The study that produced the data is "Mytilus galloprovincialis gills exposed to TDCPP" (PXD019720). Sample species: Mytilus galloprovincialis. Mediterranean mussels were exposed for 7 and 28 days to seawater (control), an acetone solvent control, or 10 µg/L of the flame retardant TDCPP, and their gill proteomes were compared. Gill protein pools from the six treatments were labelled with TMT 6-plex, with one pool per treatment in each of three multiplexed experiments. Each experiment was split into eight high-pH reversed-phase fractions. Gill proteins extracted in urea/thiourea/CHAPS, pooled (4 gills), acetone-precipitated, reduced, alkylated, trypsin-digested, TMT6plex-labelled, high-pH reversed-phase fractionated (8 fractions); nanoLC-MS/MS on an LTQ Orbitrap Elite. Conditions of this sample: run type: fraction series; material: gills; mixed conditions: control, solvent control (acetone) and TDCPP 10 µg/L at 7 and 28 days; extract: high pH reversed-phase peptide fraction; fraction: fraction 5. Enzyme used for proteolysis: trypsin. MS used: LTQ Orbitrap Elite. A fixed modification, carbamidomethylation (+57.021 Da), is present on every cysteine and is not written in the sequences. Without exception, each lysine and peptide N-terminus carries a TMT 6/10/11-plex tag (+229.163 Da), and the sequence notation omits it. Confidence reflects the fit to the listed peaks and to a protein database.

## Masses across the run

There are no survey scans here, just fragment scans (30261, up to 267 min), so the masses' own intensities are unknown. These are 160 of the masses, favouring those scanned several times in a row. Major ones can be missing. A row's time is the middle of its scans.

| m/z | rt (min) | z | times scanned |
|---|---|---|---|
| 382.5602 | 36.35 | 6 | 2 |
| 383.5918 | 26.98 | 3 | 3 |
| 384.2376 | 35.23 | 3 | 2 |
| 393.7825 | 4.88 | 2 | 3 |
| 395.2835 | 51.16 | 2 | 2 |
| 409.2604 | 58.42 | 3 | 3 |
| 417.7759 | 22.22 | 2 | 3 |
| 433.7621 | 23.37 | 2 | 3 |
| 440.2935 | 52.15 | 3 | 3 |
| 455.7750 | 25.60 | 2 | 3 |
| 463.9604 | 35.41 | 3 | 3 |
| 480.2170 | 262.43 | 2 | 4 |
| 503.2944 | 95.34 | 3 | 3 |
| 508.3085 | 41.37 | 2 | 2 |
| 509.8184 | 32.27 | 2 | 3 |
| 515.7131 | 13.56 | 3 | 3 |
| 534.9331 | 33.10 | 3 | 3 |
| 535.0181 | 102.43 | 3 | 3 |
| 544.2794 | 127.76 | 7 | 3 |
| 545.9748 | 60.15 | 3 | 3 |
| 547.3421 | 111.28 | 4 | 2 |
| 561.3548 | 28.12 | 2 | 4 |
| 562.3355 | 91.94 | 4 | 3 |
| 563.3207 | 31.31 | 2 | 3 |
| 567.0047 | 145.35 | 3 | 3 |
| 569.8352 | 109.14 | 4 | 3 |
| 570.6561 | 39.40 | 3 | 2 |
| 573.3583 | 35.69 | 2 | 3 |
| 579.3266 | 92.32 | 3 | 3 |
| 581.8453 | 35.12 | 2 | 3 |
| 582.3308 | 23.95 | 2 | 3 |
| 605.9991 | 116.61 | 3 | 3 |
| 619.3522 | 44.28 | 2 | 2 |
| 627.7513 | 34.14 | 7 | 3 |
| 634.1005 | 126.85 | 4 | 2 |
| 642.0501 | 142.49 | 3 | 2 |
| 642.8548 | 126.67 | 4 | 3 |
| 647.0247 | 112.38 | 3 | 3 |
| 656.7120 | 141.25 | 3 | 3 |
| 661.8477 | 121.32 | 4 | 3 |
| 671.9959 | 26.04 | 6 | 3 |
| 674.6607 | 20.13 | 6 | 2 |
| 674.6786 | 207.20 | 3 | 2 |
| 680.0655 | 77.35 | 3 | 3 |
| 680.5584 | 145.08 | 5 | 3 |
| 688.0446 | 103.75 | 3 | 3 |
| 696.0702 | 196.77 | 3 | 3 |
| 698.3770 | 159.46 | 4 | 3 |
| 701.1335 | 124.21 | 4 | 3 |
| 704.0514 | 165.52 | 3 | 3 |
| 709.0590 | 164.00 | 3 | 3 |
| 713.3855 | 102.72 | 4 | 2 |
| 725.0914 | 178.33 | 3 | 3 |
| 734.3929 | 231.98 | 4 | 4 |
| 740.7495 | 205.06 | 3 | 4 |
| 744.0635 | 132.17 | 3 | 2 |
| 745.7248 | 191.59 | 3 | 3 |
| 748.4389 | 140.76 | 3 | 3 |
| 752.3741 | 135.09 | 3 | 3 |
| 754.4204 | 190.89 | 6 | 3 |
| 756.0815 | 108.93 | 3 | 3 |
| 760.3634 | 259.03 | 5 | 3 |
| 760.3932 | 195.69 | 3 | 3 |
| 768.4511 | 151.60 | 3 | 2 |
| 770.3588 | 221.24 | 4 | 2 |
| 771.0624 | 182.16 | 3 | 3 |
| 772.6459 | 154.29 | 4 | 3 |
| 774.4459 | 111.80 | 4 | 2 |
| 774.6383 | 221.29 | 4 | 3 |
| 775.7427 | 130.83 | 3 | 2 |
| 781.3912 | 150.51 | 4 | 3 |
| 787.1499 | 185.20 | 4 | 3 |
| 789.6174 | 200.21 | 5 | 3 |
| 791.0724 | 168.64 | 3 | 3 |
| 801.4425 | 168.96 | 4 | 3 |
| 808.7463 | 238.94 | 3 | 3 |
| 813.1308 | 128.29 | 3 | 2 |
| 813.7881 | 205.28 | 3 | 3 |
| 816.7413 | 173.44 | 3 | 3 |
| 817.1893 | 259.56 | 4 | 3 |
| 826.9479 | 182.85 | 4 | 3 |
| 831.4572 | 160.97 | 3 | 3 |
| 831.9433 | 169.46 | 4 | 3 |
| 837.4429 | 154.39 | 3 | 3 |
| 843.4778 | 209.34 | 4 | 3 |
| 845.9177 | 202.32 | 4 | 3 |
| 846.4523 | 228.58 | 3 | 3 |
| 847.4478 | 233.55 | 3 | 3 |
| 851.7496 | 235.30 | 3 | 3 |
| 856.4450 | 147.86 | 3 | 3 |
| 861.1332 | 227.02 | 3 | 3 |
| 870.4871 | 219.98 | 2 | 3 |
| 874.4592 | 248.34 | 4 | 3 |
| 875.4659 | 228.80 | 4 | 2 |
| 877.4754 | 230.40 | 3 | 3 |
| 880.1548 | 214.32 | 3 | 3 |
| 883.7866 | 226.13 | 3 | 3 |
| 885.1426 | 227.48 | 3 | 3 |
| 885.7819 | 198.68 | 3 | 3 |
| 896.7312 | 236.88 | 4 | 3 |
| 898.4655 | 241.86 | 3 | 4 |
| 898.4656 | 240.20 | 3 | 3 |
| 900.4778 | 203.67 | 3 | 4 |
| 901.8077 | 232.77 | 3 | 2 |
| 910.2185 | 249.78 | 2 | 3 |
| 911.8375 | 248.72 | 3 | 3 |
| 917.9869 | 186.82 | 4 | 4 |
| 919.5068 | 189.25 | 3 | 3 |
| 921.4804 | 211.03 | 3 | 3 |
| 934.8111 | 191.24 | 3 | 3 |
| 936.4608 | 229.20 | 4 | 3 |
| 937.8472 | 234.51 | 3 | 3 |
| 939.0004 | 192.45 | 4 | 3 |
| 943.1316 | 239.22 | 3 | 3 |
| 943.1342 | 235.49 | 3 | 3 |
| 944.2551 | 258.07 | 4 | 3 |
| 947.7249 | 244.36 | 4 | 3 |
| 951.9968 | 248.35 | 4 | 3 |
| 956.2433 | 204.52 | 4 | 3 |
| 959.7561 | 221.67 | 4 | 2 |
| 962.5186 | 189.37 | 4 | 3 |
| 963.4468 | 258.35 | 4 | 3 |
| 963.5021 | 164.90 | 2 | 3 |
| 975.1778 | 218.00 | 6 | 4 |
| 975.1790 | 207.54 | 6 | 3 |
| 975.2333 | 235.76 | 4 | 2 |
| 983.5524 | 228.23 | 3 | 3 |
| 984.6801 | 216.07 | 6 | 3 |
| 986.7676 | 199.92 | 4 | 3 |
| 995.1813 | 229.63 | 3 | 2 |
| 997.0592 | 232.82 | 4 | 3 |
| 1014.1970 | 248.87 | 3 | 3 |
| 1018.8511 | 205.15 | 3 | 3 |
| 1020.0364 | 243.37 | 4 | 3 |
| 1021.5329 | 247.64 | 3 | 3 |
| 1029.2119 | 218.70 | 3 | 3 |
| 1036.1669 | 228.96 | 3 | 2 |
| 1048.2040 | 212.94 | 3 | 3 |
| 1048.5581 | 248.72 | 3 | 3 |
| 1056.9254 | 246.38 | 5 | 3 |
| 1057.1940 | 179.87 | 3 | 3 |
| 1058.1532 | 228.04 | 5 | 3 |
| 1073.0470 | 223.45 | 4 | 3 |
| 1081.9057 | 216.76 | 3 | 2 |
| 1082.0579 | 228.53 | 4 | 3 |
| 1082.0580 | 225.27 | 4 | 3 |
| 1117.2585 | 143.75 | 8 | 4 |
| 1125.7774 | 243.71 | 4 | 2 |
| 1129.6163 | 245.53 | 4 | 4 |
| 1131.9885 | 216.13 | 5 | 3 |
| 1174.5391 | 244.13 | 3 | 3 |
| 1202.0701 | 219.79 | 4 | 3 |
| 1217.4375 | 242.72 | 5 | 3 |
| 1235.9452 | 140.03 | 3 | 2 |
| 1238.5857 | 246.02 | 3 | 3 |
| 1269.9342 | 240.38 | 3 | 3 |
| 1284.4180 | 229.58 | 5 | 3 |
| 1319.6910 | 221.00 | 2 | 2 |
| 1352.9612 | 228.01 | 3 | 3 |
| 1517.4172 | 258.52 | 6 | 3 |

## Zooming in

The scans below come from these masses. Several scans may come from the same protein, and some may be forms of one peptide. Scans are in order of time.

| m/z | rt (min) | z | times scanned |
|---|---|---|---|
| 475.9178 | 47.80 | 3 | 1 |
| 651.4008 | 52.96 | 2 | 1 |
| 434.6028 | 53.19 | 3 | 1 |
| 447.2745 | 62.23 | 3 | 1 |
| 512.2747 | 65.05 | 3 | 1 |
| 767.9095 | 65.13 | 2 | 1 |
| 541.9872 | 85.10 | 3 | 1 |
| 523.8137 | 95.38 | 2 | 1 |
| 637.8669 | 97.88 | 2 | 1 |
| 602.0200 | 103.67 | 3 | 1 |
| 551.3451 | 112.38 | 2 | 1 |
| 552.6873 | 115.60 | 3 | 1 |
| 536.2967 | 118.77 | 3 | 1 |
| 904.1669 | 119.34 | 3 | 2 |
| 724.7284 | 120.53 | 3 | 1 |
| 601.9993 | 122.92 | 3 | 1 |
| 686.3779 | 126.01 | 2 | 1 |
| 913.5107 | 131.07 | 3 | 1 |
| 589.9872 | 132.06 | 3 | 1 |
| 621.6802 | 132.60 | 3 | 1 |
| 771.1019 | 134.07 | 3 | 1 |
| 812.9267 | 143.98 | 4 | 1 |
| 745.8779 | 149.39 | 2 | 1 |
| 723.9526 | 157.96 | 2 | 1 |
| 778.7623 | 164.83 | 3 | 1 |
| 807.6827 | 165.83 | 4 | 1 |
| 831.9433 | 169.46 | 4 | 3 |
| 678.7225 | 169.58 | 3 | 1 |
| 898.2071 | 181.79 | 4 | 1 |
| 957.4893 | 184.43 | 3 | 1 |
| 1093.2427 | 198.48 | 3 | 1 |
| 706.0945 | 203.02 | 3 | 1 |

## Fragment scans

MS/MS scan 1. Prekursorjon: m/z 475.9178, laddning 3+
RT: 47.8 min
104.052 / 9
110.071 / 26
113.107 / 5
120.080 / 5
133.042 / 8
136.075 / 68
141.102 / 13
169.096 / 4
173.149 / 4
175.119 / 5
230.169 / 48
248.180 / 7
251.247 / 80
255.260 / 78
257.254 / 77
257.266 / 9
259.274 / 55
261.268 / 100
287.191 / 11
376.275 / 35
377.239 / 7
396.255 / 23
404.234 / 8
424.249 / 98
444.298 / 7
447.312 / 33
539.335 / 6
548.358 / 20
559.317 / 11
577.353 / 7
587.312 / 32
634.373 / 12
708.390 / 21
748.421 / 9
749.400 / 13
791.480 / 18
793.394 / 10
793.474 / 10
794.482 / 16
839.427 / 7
Assigned peaks: 376.28 (y1), 447.31 (y2), 548.36 (y3), 708.39 (y4), 839.43 (y5), 287.19 (b1), 424.25 (b2), 587.31 (b3), 396.26 (a2), 559.32 (a3), 104.05 (immonium M), 110.07 (immonium H), 133.04 (immonium C(cam)), 136.08 (immonium Y), 230.17 (whole tag)
Peptide matches:
1) GHYMCTAK, 99%

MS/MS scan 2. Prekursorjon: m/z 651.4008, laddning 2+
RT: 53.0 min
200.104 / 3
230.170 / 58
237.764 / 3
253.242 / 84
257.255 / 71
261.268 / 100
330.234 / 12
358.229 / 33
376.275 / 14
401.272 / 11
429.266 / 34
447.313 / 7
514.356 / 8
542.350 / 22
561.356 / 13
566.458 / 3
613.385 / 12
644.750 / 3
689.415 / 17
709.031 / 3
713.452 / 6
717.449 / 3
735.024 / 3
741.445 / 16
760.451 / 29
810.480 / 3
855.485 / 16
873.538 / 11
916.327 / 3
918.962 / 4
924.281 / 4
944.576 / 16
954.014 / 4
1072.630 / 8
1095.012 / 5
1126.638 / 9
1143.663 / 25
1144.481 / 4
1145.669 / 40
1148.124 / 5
Assigned peaks: 376.28 (y1), 447.31 (y2), 561.36 (y3), 689.42 (y4), 760.45 (y5), 873.54 (y6), 944.58 (y7), 358.23 (b1), 429.27 (b2), 542.35 (b3), 613.39 (b4), 741.45 (b5), 855.49 (b6), 330.23 (a1), 401.27 (a2), 514.36 (a3), 713.45 (a5), 230.17 (whole tag)
Peptide matches:
1) QAIAQNAK, 99%

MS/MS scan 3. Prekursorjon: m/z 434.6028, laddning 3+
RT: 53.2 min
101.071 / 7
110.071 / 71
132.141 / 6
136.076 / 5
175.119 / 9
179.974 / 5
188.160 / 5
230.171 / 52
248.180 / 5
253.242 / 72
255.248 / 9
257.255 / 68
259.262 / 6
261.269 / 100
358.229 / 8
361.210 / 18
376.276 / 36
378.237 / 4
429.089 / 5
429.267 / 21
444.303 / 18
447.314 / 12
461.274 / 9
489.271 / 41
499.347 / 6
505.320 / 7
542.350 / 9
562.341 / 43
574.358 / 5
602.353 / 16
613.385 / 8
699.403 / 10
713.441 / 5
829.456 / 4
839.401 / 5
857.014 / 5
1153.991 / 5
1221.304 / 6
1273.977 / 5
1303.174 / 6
Same neutral mass as scan 2, in a different charge state and at about the same time. Recurring here: that scan's b1, b2, b3, b4, y1 and y2.
Assigned peaks: 376.28 (y1), 447.31 (y2), 358.23 (b1), 429.27 (b2), 542.35 (b3), 613.39 (b4), 101.07 (immonium Q), 230.17 (whole tag)
Peptide matches:
1) QAIAQNAK, 90%

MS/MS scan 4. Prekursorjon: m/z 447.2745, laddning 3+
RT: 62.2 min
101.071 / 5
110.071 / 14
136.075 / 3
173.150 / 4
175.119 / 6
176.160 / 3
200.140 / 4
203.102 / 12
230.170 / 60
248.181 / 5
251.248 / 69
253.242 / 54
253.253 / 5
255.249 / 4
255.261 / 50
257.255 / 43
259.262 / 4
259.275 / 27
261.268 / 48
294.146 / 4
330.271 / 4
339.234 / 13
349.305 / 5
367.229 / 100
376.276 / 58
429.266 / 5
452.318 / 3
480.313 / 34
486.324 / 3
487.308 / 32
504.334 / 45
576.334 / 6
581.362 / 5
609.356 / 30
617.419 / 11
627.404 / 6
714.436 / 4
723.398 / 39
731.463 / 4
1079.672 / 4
Assigned peaks: 376.28 (y1), 504.33 (y2), 617.42 (y3), 731.46 (y4), 367.23 (b1), 480.31 (b2), 609.36 (b3), 723.40 (b4), 486.32 (y2-H2O), 487.31 (y2-NH3), 714.44 (y4-NH3), 339.23 (a1), 452.32 (a2), 581.36 (a3), 101.07 (immonium Q), 110.07 (immonium H), 230.17 (whole tag)
Peptide matches:
1) HLENLQK, 98%

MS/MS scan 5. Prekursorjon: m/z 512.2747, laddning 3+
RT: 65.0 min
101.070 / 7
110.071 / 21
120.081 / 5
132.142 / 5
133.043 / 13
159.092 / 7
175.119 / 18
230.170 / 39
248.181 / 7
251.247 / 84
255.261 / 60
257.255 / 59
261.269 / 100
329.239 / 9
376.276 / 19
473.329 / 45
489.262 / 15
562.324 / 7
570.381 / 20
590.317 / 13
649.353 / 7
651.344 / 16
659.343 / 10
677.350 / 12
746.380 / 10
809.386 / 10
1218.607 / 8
Assigned peaks: 376.28 (y1), 473.33 (y2), 570.38 (y3), 329.24 (b1), 590.32 (b3), 677.35 (b4), 659.34 (b4-H2O), 562.32 (a3), 649.35 (a4), 101.07 (immonium Q), 133.04 (immonium C(cam)), 230.17 (whole tag)
Peptide matches:
1) VCTSCQPPK, 99%

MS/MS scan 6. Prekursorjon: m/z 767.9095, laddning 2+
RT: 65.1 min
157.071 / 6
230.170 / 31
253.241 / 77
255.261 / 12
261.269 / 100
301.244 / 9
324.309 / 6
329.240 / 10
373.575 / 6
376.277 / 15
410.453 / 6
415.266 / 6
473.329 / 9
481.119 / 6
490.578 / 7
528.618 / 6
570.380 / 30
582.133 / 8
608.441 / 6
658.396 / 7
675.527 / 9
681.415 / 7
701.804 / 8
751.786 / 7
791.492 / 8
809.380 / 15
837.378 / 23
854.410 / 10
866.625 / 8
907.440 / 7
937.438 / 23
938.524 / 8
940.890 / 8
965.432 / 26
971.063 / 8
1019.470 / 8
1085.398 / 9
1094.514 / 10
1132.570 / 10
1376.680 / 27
The same neutral mass as scan 5, in a different charge state and at about the same time. Shared peaks include scan 5's b1, y1, y2 and y3.
Assigned peaks: 376.28 (y1), 473.33 (y2), 570.38 (y3), 329.24 (b1), 837.38 (b5), 965.43 (b6), 681.42 (y4-NH3), 301.24 (a1), 809.38 (a5), 937.44 (a6), 230.17 (whole tag)
Peptide matches:
1) VCTSCQPPK, 98%

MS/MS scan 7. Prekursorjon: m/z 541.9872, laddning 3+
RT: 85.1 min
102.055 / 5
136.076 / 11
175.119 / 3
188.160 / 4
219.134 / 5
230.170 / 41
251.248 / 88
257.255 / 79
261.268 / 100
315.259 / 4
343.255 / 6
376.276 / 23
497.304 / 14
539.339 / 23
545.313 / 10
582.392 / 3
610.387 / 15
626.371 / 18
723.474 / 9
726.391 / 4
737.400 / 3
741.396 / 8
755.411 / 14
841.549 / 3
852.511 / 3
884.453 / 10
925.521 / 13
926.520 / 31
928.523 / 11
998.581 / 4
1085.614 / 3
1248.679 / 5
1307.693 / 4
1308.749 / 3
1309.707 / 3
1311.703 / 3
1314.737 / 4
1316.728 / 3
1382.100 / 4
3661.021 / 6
Assigned peaks: 376.28 (y1), 539.34 (y2), 626.37 (y3), 755.41 (y4), 884.45 (y5), 998.58 (b6), 1085.61 (b7), 1248.68 (b8), 737.40 (y4-H2O), 497.30 (b2-NH3), 610.39 (b3-NH3), 723.47 (b4-NH3), 852.51 (b5-NH3), 102.06 (immonium E), 136.08 (immonium Y), 230.17 (whole tag)
Peptide matches:
1) RQLLEESYK, 99%

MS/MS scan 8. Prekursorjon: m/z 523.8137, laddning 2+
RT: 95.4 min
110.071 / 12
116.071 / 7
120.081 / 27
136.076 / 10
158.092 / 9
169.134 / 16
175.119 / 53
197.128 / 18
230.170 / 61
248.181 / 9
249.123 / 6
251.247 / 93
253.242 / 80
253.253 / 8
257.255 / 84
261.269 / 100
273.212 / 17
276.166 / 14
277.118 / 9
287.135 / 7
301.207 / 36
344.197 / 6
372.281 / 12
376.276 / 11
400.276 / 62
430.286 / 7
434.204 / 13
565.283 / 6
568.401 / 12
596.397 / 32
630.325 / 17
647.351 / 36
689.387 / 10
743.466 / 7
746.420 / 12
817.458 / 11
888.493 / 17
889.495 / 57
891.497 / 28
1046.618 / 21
Assigned peaks: 175.12 (y1), 647.35 (y5), 746.42 (y6), 301.21 (b1), 400.28 (b2), 596.40 (b4), 743.47 (b5), 158.09 (y1-NH3), 287.14 (y2-NH3), 434.20 (y3-NH3), 630.33 (y5-NH3), 273.21 (a1), 372.28 (a2), 568.40 (a4), 1046.62 (p), 344.20 (internal-PVF), 120.08 (immonium F), 230.17 (whole tag)
Peptide matches:
1) AVPVFER, 99%

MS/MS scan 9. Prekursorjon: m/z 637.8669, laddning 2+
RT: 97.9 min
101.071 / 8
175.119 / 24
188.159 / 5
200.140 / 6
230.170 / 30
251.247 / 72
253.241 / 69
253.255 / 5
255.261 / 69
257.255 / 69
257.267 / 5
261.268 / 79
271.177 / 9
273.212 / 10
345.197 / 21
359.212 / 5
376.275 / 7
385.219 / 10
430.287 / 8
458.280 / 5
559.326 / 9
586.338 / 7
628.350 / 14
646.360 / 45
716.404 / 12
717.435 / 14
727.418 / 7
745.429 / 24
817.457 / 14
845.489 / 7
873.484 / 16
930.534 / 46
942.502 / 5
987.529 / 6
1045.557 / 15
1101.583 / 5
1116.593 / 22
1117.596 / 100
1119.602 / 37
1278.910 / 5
Assigned peaks: 175.12 (y1), 716.40 (y6), 817.46 (y7), 930.53 (y8), 345.20 (b1), 458.28 (b2), 559.33 (b3), 646.36 (b4), 745.43 (b5), 873.48 (b6), 987.53 (b7), 271.18 (y2-NH3), 385.22 (y3-NH3), 628.35 (b4-H2O), 727.42 (b5-H2O), 430.29 (a2), 717.44 (a5), 845.49 (a6), 101.07 (immonium Q), 230.17 (whole tag)
Peptide matches:
1) DLTSVQNLR, 99%

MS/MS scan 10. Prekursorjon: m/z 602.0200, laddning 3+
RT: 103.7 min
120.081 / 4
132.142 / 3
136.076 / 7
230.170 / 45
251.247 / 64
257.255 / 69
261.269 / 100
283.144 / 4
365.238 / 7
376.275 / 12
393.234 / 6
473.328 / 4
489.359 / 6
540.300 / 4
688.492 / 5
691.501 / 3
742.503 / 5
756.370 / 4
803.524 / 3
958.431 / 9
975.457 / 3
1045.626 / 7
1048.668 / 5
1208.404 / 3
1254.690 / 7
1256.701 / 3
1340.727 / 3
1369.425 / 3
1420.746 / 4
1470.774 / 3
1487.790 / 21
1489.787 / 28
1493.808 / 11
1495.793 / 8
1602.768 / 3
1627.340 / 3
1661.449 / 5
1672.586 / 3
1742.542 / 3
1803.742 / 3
Assigned peaks: 376.28 (y1), 489.36 (y2), 1048.67 (y5), 393.23 (b1), 540.30 (b2), 756.37 (b4), 958.43 (b6), 365.24 (a1), 120.08 (immonium F), 136.08 (immonium Y), 230.17 (whole tag)
Peptide matches:
1) YFSESDKLK, 90%

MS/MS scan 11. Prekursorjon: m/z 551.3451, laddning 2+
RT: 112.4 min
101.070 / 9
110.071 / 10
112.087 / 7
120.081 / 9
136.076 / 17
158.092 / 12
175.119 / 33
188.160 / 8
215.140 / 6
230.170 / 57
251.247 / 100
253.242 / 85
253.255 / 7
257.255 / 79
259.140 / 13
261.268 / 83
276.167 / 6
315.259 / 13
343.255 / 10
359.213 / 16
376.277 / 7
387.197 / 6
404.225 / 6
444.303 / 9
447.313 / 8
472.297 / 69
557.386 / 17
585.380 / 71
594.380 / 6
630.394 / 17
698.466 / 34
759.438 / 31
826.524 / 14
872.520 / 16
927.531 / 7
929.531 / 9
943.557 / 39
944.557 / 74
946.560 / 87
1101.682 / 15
Assigned peaks: 175.12 (y1), 276.17 (y2), 404.23 (y3), 630.39 (y5), 759.44 (y6), 343.26 (b1), 472.30 (b2), 585.38 (b3), 698.47 (b4), 826.52 (b5), 158.09 (y1-NH3), 259.14 (y2-NH3), 387.20 (y3-NH3), 315.26 (a1), 444.30 (a2), 557.39 (a3), 1101.68 (p), 101.07 (immonium Q), 112.09 (immonium R-NH3), 230.17 (whole tag)
Peptide matches:
1) IEILQTR, 90%

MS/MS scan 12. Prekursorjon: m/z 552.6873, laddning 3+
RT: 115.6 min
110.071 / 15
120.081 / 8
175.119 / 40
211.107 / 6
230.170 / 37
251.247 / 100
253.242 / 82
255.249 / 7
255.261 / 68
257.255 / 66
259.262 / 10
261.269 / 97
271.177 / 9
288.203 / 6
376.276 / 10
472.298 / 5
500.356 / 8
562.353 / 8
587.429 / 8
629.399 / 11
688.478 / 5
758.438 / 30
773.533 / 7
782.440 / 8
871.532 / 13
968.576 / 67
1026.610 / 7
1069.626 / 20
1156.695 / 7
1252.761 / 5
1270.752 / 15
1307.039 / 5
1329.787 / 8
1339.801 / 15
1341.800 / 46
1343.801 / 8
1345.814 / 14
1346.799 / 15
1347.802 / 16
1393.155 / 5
Assigned peaks: 175.12 (y1), 288.20 (y2), 500.36 (y4), 629.40 (y5), 758.44 (y6), 871.53 (y7), 968.58 (y8), 1069.63 (y9), 587.43 (b1), 688.48 (b2), 1156.70 (b6), 271.18 (y2-NH3), 1252.76 (b7-NH3), 230.17 (whole tag)
Peptide matches:
1) KTPIEEIVIR, 99%

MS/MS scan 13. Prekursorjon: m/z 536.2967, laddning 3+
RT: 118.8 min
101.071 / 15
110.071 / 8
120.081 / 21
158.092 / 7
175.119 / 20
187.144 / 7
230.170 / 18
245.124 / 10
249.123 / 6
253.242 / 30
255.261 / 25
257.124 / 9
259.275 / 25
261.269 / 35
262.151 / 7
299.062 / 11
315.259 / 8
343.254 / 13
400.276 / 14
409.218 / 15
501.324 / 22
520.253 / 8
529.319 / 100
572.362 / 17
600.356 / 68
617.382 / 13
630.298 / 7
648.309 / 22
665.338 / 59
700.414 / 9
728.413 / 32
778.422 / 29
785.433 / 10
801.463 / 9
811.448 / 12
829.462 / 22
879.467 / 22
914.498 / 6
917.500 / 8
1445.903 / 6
Assigned peaks: 175.12 (y1), 262.15 (y2), 409.22 (y3), 665.34 (y5), 778.42 (y6), 879.47 (y7), 343.25 (b1), 400.28 (b2), 529.32 (b3), 600.36 (b4), 728.41 (b5), 829.46 (b6), 158.09 (y1-NH3), 245.12 (y2-NH3), 520.25 (y4-NH3), 648.31 (y5-NH3), 811.45 (b6-H2O), 315.26 (a1), 501.32 (a3), 572.36 (a4), 700.41 (a5), 801.46 (a6), 257.12 (internal-QQ), 101.07 (immonium Q), 120.08 (immonium F), 230.17 (whole tag)
Peptide matches:
1) LGEAQTLQQFSR, 99%

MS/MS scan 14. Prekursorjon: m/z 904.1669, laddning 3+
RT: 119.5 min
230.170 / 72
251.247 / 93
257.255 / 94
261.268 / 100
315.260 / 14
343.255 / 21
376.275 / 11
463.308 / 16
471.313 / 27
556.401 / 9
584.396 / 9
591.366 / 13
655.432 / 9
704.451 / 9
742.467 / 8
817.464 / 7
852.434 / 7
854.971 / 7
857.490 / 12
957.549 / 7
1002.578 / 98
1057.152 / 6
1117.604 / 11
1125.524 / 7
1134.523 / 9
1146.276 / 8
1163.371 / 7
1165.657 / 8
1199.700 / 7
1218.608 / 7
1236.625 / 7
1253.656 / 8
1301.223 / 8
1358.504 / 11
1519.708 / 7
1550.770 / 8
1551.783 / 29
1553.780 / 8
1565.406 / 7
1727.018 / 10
Assigned peaks: 376.28 (y1), 463.31 (y2), 591.37 (y3), 704.45 (y4), 1002.58 (y7), 1117.60 (y8), 343.26 (b1), 471.31 (b2), 584.40 (b3), 655.43 (b4), 742.47 (b5), 857.49 (b6), 1236.63 (b9), 315.26 (a1), 556.40 (a3), 230.17 (whole tag)
Peptide matches:
1) LQIASDESYKDPSNIQSK, 99%

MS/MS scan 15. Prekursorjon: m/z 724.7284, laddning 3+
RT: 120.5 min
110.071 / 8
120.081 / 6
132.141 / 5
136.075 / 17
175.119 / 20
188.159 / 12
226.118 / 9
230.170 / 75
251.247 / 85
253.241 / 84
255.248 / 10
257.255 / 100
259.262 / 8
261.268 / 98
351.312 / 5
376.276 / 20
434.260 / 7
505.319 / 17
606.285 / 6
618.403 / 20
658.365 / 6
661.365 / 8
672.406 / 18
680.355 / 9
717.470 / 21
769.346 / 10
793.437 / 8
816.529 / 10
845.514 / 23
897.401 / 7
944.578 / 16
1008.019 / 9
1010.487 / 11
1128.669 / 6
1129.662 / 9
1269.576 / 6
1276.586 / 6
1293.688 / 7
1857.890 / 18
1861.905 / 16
Assigned peaks: 175.12 (y1), 606.29 (y6), 769.35 (y7), 897.40 (y8), 1010.49 (y9), 434.26 (b2), 120.08 (immonium F), 136.08 (immonium Y), 230.17 (whole tag)
Peptide matches:
1) GFLKEELQYTGGSER, 90%

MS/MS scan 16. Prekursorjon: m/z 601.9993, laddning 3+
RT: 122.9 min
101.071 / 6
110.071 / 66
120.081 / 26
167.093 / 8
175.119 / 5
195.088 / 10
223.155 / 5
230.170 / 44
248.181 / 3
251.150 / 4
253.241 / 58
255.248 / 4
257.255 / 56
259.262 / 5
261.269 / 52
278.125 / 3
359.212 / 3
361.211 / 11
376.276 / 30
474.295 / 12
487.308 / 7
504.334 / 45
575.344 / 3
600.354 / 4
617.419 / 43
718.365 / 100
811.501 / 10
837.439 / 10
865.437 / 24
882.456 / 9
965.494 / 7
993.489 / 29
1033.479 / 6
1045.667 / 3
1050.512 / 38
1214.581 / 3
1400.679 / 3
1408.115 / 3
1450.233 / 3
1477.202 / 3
Assigned peaks: 376.28 (y1), 504.33 (y2), 617.42 (y3), 811.50 (y5), 361.21 (b1), 474.30 (b2), 718.37 (b4), 865.44 (b5), 993.49 (b6), 1050.51 (b7), 487.31 (y2-NH3), 1033.48 (b7-NH3), 575.34 (a3), 837.44 (a5), 965.49 (a6), 167.09 (internal-GH-CO), 195.09 (internal-GH), 223.16 (internal-HL-CO), 251.15 (internal-HL), 101.07 (immonium Q), 110.07 (immonium H), 120.08 (immonium F), 230.17 (whole tag)
Peptide matches:
1) MLEDFQGHLQK, 99%

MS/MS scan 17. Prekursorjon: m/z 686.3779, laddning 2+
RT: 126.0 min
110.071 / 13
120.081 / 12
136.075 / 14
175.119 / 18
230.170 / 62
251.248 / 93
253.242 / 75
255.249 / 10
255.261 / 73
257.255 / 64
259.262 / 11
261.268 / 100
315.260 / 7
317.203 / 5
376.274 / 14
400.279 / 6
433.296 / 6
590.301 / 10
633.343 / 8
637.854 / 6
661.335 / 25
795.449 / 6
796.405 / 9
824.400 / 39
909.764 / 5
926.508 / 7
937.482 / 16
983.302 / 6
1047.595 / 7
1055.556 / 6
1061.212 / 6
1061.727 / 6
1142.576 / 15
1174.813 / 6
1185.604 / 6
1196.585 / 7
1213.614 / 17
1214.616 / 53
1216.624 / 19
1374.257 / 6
Assigned peaks: 175.12 (y1), 926.51 (y8), 1055.56 (y9), 317.20 (b1), 590.30 (b4), 661.34 (b5), 824.40 (b6), 937.48 (b7), 633.34 (a5), 796.41 (a6), 120.08 (immonium F), 136.08 (immonium Y), 230.17 (whole tag)
Peptide matches:
1) SESGAYLFIR, 99%

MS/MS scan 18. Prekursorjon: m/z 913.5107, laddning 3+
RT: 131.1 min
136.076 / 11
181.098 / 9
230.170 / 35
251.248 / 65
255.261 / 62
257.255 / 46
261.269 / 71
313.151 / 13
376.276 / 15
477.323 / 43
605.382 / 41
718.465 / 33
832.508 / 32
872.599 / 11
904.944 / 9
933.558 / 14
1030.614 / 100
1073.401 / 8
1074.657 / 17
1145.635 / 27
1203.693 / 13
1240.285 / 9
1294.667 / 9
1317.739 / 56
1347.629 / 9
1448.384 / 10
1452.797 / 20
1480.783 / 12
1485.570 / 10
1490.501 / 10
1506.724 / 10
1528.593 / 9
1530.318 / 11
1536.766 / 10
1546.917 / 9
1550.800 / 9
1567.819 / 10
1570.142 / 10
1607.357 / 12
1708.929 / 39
Assigned peaks: 376.28 (y1), 477.32 (y2), 605.38 (y3), 718.47 (y4), 832.51 (y5), 933.56 (y6), 1030.61 (y7), 1145.64 (y8), 872.60 (b4), 1074.66 (b6), 1203.69 (b7), 1317.74 (b8), 1708.93 (b11), 313.15 (internal-PTN), 136.08 (immonium Y), 230.17 (whole tag)
Peptide matches:
1) LKTASDENYLDPTNLQTK, 99%

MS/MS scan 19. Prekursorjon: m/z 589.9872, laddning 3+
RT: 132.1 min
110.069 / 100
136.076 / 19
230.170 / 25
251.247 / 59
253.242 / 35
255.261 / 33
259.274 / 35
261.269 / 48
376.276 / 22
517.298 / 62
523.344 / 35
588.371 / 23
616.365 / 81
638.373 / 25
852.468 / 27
Assigned peaks: 376.28 (y1), 523.34 (y2), 638.37 (y3), 852.47 (y5), 517.30 (b2), 616.37 (b3), 588.37 (a3), 110.07 (immonium H), 136.08 (immonium Y), 230.17 (whole tag)
Peptide matches:
1) TWVHYDVDFK, 99%

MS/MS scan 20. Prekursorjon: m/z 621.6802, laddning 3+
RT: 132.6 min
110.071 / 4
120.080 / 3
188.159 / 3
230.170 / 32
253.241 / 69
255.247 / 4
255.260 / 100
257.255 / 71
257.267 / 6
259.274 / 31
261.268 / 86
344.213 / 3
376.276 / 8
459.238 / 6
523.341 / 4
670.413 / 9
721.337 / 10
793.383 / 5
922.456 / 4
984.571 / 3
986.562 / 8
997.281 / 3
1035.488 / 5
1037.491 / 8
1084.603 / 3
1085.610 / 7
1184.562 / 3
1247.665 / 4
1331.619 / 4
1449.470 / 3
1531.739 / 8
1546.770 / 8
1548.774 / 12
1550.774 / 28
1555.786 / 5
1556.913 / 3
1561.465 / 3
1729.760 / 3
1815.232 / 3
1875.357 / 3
Assigned peaks: 376.28 (y1), 523.34 (y2), 670.41 (y3), 344.21 (b1), 459.24 (b2), 721.34 (b4), 120.08 (immonium F), 230.17 (whole tag)
Peptide matches:
1) NDFDKDFFK, 90%

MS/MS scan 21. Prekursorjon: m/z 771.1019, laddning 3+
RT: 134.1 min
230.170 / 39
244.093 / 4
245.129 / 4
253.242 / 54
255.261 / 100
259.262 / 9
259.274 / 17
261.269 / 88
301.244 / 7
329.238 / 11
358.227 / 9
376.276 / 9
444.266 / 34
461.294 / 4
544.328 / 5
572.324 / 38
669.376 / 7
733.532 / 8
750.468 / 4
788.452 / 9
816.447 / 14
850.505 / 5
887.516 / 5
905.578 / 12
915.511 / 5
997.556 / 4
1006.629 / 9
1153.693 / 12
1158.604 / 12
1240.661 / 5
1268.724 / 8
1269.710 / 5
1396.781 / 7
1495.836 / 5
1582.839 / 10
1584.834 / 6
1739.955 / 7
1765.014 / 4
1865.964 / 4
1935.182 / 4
Assigned peaks: 376.28 (y1), 733.53 (y2), 905.58 (y4), 1006.63 (y5), 1153.69 (y6), 1268.72 (y7), 1396.78 (y8), 1495.84 (y9), 1739.96 (y11), 329.24 (b1), 444.27 (b2), 572.32 (b3), 669.38 (b4), 816.45 (b5), 915.51 (b6), 1158.60 (b8), 301.24 (a1), 544.33 (a3), 788.45 (a5), 887.52 (a6), 230.17 (whole tag)
Peptide matches:
1) VDQPFVQDFTGDKK, 99%

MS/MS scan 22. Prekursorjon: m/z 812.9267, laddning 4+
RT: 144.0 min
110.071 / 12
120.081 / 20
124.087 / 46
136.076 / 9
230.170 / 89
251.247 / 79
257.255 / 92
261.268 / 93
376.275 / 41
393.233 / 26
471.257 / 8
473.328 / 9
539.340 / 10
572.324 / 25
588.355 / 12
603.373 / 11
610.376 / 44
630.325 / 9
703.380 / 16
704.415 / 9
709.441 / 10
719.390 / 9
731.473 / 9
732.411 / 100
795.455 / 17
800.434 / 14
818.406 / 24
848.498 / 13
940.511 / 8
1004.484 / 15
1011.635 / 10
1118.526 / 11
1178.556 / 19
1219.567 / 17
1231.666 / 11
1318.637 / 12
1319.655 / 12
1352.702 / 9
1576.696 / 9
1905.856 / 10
Assigned peaks: 376.28 (y1), 610.38 (y3), 795.46 (y6), 572.32 (b3), 719.39 (b4), 1178.56 (b8), 120.08 (immonium F), 136.08 (immonium Y), 230.17 (whole tag)
Peptide matches:
1) DINFTDQDPYQKPYAQAGGASFK, 90%

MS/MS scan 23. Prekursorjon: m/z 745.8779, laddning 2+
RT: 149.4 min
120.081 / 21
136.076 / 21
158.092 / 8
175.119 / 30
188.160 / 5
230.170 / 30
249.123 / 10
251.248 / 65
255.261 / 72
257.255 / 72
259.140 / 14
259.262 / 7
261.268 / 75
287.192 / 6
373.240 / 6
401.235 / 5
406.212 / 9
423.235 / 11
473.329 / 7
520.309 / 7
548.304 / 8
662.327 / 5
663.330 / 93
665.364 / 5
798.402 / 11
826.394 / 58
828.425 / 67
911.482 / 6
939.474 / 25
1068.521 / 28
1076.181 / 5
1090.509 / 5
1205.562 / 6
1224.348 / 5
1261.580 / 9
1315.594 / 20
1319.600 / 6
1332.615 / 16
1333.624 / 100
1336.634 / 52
Assigned peaks: 175.12 (y1), 423.24 (y3), 665.36 (y5), 828.43 (y6), 287.19 (b1), 401.24 (b2), 548.30 (b3), 663.33 (b4), 826.39 (b5), 939.47 (b6), 1068.52 (b7), 158.09 (y1-NH3), 259.14 (y2-NH3), 406.21 (y3-NH3), 373.24 (a2), 520.31 (a3), 798.40 (a5), 911.48 (a6), 249.12 (internal-FT), 120.08 (immonium F), 136.08 (immonium Y), 230.17 (whole tag)
Peptide matches:
1) GNFDYLEFTR, 99%

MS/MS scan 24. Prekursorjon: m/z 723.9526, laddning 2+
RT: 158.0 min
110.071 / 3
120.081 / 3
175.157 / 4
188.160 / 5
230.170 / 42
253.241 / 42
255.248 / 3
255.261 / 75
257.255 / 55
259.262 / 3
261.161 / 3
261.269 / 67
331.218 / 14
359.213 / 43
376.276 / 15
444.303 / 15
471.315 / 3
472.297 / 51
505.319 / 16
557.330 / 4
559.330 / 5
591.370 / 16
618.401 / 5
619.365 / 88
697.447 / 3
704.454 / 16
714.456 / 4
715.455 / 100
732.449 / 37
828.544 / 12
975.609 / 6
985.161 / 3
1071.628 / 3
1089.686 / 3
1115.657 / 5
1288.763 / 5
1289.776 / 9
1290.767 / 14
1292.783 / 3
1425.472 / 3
Assigned peaks: 376.28 (y1), 505.32 (y2), 618.40 (y3), 715.46 (y4), 828.54 (y5), 975.61 (y6), 359.21 (b1), 472.30 (b2), 619.37 (b3), 732.45 (b4), 1071.63 (b7), 697.45 (y4-H2O), 331.22 (a1), 444.30 (a2), 591.37 (a3), 704.45 (a4), 261.16 (internal-IF), 120.08 (immonium F), 230.17 (whole tag)
Peptide matches:
1) EIFIPIEK, 99%

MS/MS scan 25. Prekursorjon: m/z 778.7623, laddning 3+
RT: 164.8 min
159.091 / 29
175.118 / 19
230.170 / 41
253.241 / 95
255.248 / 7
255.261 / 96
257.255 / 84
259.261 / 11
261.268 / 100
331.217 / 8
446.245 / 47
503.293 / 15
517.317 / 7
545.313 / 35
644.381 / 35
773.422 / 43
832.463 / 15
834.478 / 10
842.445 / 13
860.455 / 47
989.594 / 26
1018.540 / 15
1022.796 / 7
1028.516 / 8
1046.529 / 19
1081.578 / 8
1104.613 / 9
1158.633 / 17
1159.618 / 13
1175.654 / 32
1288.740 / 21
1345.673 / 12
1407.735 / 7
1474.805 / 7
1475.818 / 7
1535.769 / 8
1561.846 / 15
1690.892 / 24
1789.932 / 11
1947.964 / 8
Assigned peaks: 175.12 (y1), 503.29 (y4), 989.59 (y6), 1104.61 (y7), 1175.65 (y8), 1288.74 (y9), 1474.81 (y10), 1561.85 (y11), 1690.89 (y12), 331.22 (b1), 446.25 (b2), 545.31 (b3), 644.38 (b4), 773.42 (b5), 860.46 (b6), 1046.53 (b7), 1159.62 (b8), 1345.67 (b10), 1158.63 (y8-NH3), 842.45 (b6-H2O), 1028.52 (b7-H2O), 517.32 (a3), 832.46 (a6), 1018.54 (a7), 159.09 (immonium W), 230.17 (whole tag), 1475.82 (y10 isotope)
Peptide matches:
1) TDVVESWIADKETQVR, 99%

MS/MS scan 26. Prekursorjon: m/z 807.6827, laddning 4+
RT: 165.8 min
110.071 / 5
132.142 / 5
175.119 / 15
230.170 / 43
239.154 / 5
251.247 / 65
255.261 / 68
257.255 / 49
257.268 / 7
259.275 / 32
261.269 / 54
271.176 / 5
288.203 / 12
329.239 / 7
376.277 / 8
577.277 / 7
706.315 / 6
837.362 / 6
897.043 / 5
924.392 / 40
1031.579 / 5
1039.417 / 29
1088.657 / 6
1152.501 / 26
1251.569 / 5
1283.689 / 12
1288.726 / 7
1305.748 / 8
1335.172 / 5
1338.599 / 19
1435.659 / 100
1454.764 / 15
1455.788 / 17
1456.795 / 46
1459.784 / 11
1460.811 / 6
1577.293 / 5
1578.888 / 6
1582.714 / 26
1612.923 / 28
Assigned peaks: 175.12 (y1), 288.20 (y2), 577.28 (y4), 706.32 (y5), 837.36 (y6), 924.39 (y7), 1039.42 (y8), 1152.50 (y9), 1251.57 (y10), 1338.60 (y11), 1435.66 (y12), 1582.71 (y13), 1088.66 (b5), 1288.73 (b7), 897.04 (b9^2), 271.18 (y2-NH3), 230.17 (whole tag)
Peptide matches:
1) KLCVEAEKFPSVLDSMECEIR, 99%

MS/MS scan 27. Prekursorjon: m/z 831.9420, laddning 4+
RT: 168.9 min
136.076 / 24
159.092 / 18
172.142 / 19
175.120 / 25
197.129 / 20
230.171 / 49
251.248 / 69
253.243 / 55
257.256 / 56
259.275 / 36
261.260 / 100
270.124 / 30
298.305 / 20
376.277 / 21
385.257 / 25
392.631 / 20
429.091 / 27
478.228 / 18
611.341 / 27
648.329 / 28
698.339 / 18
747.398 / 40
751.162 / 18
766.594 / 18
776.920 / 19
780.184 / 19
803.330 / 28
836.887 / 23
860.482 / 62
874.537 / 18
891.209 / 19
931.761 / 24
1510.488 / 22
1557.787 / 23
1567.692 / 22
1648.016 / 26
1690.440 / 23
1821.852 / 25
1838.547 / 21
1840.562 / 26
Assigned peaks: 175.12 (y1), 478.23 (y4), 648.33 (y6), 747.40 (y7), 860.48 (y8), 611.34 (b3), 136.08 (immonium Y), 230.17 (whole tag)
Peptide matches:
1) AFYEQAEIKGDNTSPNQLLVAVTSDR, 60%
2) another sequence or form, 40%

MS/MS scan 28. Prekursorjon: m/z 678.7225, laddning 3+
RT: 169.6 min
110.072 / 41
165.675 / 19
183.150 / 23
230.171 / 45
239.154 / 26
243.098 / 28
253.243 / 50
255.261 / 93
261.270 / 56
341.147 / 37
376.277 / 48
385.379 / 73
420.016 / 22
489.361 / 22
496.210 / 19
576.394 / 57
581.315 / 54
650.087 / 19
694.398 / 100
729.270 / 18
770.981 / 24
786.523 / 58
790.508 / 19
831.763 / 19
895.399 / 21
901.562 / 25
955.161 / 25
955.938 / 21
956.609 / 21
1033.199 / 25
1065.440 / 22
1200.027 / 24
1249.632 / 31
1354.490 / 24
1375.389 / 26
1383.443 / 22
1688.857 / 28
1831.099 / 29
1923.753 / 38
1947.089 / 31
Assigned peaks: 376.28 (y1), 489.36 (y2), 576.39 (y3), 786.52 (y5), 901.56 (y6), 581.32 (b3), 694.40 (b4), 341.15 (internal-PQD), 230.17 (whole tag)
Peptide matches:
1) SYTLPQDVDPLSLK, 99%

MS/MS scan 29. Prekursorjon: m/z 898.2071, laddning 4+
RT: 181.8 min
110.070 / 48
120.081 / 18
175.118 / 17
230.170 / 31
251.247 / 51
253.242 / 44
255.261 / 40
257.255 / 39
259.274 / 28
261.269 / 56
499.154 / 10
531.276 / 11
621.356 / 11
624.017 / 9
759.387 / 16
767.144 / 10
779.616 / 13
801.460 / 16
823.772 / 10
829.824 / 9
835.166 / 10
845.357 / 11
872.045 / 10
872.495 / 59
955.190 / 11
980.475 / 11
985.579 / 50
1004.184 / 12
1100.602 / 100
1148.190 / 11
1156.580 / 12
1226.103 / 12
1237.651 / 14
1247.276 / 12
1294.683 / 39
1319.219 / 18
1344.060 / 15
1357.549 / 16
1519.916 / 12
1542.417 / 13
Assigned peaks: 175.12 (y1), 801.46 (y7), 872.50 (y8), 985.58 (y9), 1100.60 (y10), 1237.65 (y11), 1294.68 (y12), 531.28 (b2), 759.39 (b4), 110.07 (immonium H), 120.08 (immonium F), 230.17 (whole tag)
Peptide matches:
1) DWIDEKDFALNNDNFGHDLASVQALQR, 90%

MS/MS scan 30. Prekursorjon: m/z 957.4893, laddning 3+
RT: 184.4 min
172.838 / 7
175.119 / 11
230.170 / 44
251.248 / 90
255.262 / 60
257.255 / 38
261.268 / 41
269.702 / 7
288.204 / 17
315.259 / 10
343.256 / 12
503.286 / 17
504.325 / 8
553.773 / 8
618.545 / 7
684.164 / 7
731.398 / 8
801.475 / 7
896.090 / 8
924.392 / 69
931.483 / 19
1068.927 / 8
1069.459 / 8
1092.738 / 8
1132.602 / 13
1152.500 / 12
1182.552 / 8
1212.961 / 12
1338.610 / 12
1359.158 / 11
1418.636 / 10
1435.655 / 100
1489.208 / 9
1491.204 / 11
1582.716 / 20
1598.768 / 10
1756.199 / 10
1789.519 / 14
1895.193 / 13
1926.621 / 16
Compared with scan 26, this peptide measures about 357.26 Da lighter. Recurring here: that scan's y1, y2, y7, y9, y11, y12 and y13. Moved by the same mass: that scan's b5 to 731.40 (b4 here), b7 to 931.48 (b6 here).
Assigned peaks: 175.12 (y1), 288.20 (y2), 924.39 (y7), 1152.50 (y9), 1338.61 (y11), 1435.66 (y12), 1582.72 (y13), 343.26 (b1), 503.29 (b2), 731.40 (b4), 931.48 (b6), 1418.64 (y12-NH3), 315.26 (a1), 230.17 (whole tag)
Peptide matches:
1) LCVEAEKFPSVLDSMECEIR, 99%

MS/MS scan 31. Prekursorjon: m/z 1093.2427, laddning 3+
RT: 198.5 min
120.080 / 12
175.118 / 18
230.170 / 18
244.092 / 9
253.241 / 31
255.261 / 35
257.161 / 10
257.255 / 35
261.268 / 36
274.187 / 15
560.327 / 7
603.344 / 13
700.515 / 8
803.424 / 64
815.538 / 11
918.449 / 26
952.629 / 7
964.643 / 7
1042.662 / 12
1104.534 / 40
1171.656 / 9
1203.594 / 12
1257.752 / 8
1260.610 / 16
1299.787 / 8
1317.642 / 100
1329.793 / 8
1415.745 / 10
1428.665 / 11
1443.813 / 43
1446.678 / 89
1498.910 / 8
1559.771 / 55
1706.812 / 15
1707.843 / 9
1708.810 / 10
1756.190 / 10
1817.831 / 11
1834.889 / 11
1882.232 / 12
Assigned peaks: 175.12 (y1), 274.19 (y2), 603.34 (y5), 803.42 (y7), 918.45 (y8), 1104.53 (y9), 1203.59 (y10), 1260.61 (y11), 1317.64 (y12), 1446.68 (y13), 1559.77 (y14), 1706.81 (y15), 1834.89 (y16), 700.52 (b2), 815.54 (b3), 1042.66 (b5), 1257.75 (b7), 1443.81 (b9), 257.16 (y2-NH3), 1428.67 (y13-H2O), 244.09 (internal-DQ), 120.08 (immonium F), 230.17 (whole tag)
Peptide matches:
1) IKDLNSQADQFIEGGVWDAESLEVR, 99%

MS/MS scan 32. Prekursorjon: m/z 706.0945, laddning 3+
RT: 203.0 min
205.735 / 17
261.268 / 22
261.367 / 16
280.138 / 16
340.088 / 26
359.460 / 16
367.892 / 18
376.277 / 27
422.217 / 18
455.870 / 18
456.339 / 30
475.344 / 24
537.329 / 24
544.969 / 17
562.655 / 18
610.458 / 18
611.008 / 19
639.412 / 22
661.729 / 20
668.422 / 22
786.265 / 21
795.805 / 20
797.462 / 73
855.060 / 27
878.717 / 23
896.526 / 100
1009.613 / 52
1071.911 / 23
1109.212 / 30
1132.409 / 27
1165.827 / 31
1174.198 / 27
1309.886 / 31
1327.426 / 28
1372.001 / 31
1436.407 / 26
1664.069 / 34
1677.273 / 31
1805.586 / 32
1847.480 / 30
Assigned peaks: 376.28 (y1), 475.34 (y2), 456.34 (b2), 668.42 (b4), 797.46 (b5), 896.53 (b6), 1009.61 (b7)
Peptide matches:
1) ILPDEVLIAEGVYVK, 99%

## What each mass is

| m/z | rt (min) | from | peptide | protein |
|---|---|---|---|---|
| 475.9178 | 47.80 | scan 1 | GHYMCTAK | Ig-like domain-containing protein (A0A8B6GQQ8) |
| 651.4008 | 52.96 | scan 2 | QAIAQNAK | VWFA domain-containing protein (A0A8B6HIP6) |
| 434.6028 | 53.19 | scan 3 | QAIAQNAK | VWFA domain-containing protein (A0A8B6HIP6) |
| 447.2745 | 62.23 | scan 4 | HLENLQK | ODAD1 central coiled coil region domain-containing protein (A0A8B6CX54) |
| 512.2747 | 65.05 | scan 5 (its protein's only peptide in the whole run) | VCTSCQPPK | Tyrosine-protein kinase ephrin type A/B receptor-like domain-containing protein (A0A8B6CB28) (rests on one peptide) |
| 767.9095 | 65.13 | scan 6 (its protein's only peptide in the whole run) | VCTSCQPPK | Tyrosine-protein kinase ephrin type A/B receptor-like domain-containing protein (A0A8B6CB28) (rests on one peptide) |
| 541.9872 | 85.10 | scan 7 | RQLLEESYK | Spectrin alpha (A0A8B6D980) |
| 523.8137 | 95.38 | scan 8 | AVPVFER | VWFA domain-containing protein (A0A8B6F364) |
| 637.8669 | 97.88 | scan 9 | DLTSVQNLR | Spectrin alpha (A0A8B6D980) |
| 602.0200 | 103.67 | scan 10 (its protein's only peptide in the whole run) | YFSESDKLK | IMP dehydrogenase (A0A8B6DU64) (rests on one peptide) |
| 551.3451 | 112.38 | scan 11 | IEILQTR | ODAD1 central coiled coil region domain-containing protein (A0A8B6CX54) |
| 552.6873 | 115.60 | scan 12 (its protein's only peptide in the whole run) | KTPIEEIVIR | UBC core domain-containing protein (A0A8B6EK71) (rests on one peptide) |
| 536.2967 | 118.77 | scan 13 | LGEAQTLQQFSR | Spectrin alpha (A0A8B6D980) |
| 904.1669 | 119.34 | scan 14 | LQIASDESYKDPSNIQSK | Spectrin alpha (A0A8B6D980) |
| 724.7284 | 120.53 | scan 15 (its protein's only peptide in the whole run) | GFLKEELQYTGGSER | Stromal interaction molecule 1 (A0A8B6CJQ8) (rests on one peptide) |
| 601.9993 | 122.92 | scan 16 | MLEDFQGHLQK | ODAD1 central coiled coil region domain-containing protein (A0A8B6CX54) |
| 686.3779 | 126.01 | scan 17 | SESGAYLFIR | Uncharacterized protein (A0A8B6EA83) |
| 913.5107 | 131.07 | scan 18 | LKTASDENYLDPTNLQTK | Spectrin alpha (A0A8B6D980) |
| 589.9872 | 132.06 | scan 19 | TWVHYDVDFK | Uncharacterized protein (A0A8B6EA83) |
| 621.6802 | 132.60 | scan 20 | NDFDKDFFK | SHSP domain-containing protein (A0A8B6BF70) |
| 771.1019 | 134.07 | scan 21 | VDQPFVQDFTGDKK | SHSP domain-containing protein (A0A8B6BF70) |
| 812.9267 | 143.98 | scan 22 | DINFTDQDPYQKPYAQAGGASFK | Protocadherin Fat 4 (A0A8B6E396) |
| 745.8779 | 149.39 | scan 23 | GNFDYLEFTR | Myosin regulatory light chain 12 (A0A8B6H870) |
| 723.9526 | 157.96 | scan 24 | EIFIPIEK | SHSP domain-containing protein (A0A8B6BF70) |
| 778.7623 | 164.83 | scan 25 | TDVVESWIADKETQVR | Spectrin alpha (A0A8B6D980) |
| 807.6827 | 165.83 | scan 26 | KLCVEAEKFPSVLDSMECEIR | ODAD1 central coiled coil region domain-containing protein (A0A8B6CX54) |
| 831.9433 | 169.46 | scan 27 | AFYEQAEIKGDNTSPNQLLVAVTSDR (uncertain) | ATP synthase subunit gamma (A0A8B6GU32), if the peptide is right |
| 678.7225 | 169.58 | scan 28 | SYTLPQDVDPLSLK | SHSP domain-containing protein (A0A8B6BF70) |
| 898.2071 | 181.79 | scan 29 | DWIDEKDFALNNDNFGHDLASVQALQR | Spectrin alpha (A0A8B6D980) |
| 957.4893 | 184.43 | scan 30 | LCVEAEKFPSVLDSMECEIR | ODAD1 central coiled coil region domain-containing protein (A0A8B6CX54) |
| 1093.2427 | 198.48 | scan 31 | IKDLNSQADQFIEGGVWDAESLEVR | Spectrin alpha (A0A8B6D980) |
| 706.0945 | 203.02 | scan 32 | ILPDEVLIAEGVYVK | VWFA domain-containing protein (A0A8B6F364) |

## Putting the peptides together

- Scans 4, 11, 16, 26 and 30: 5 peptides of ODAD1 central coiled coil region domain-containing protein (MGAL_10B011298, A0A8B6CX54). These scans cover residues 125-131, 186-206, 335-341 and 378-388 of its 566 residues.
- Scans 7, 9, 13, 14, 18, 25, 29 and 31: 8 peptides of Spectrin alpha (MGAL_10B045158, A0A8B6D980). These scans cover residues 569-577, 596-613, 1194-1220, 1492-1503, 1516-1533, 1659-1683, 1740-1748 and 1930-1945 of its 2411 residues.
- Scans 8 and 32: 2 peptides of VWFA domain-containing protein (MGAL_10B045153, A0A8B6F364). These scans cover residues 284-290 and 785-799 of its 874 residues.
- Scans 17 and 19: 2 peptides of Uncharacterized protein (MGAL_10B000006, A0A8B6EA83). These scans cover residues 236-245 and 332-341 of its 477 residues.
- Scans 20, 21, 24 and 28: 4 peptides of SHSP domain-containing protein (MGAL_10B047639, A0A8B6BF70). These scans cover residues 37-45, 75-88, 134-147 and 171-178 of its 181 residues.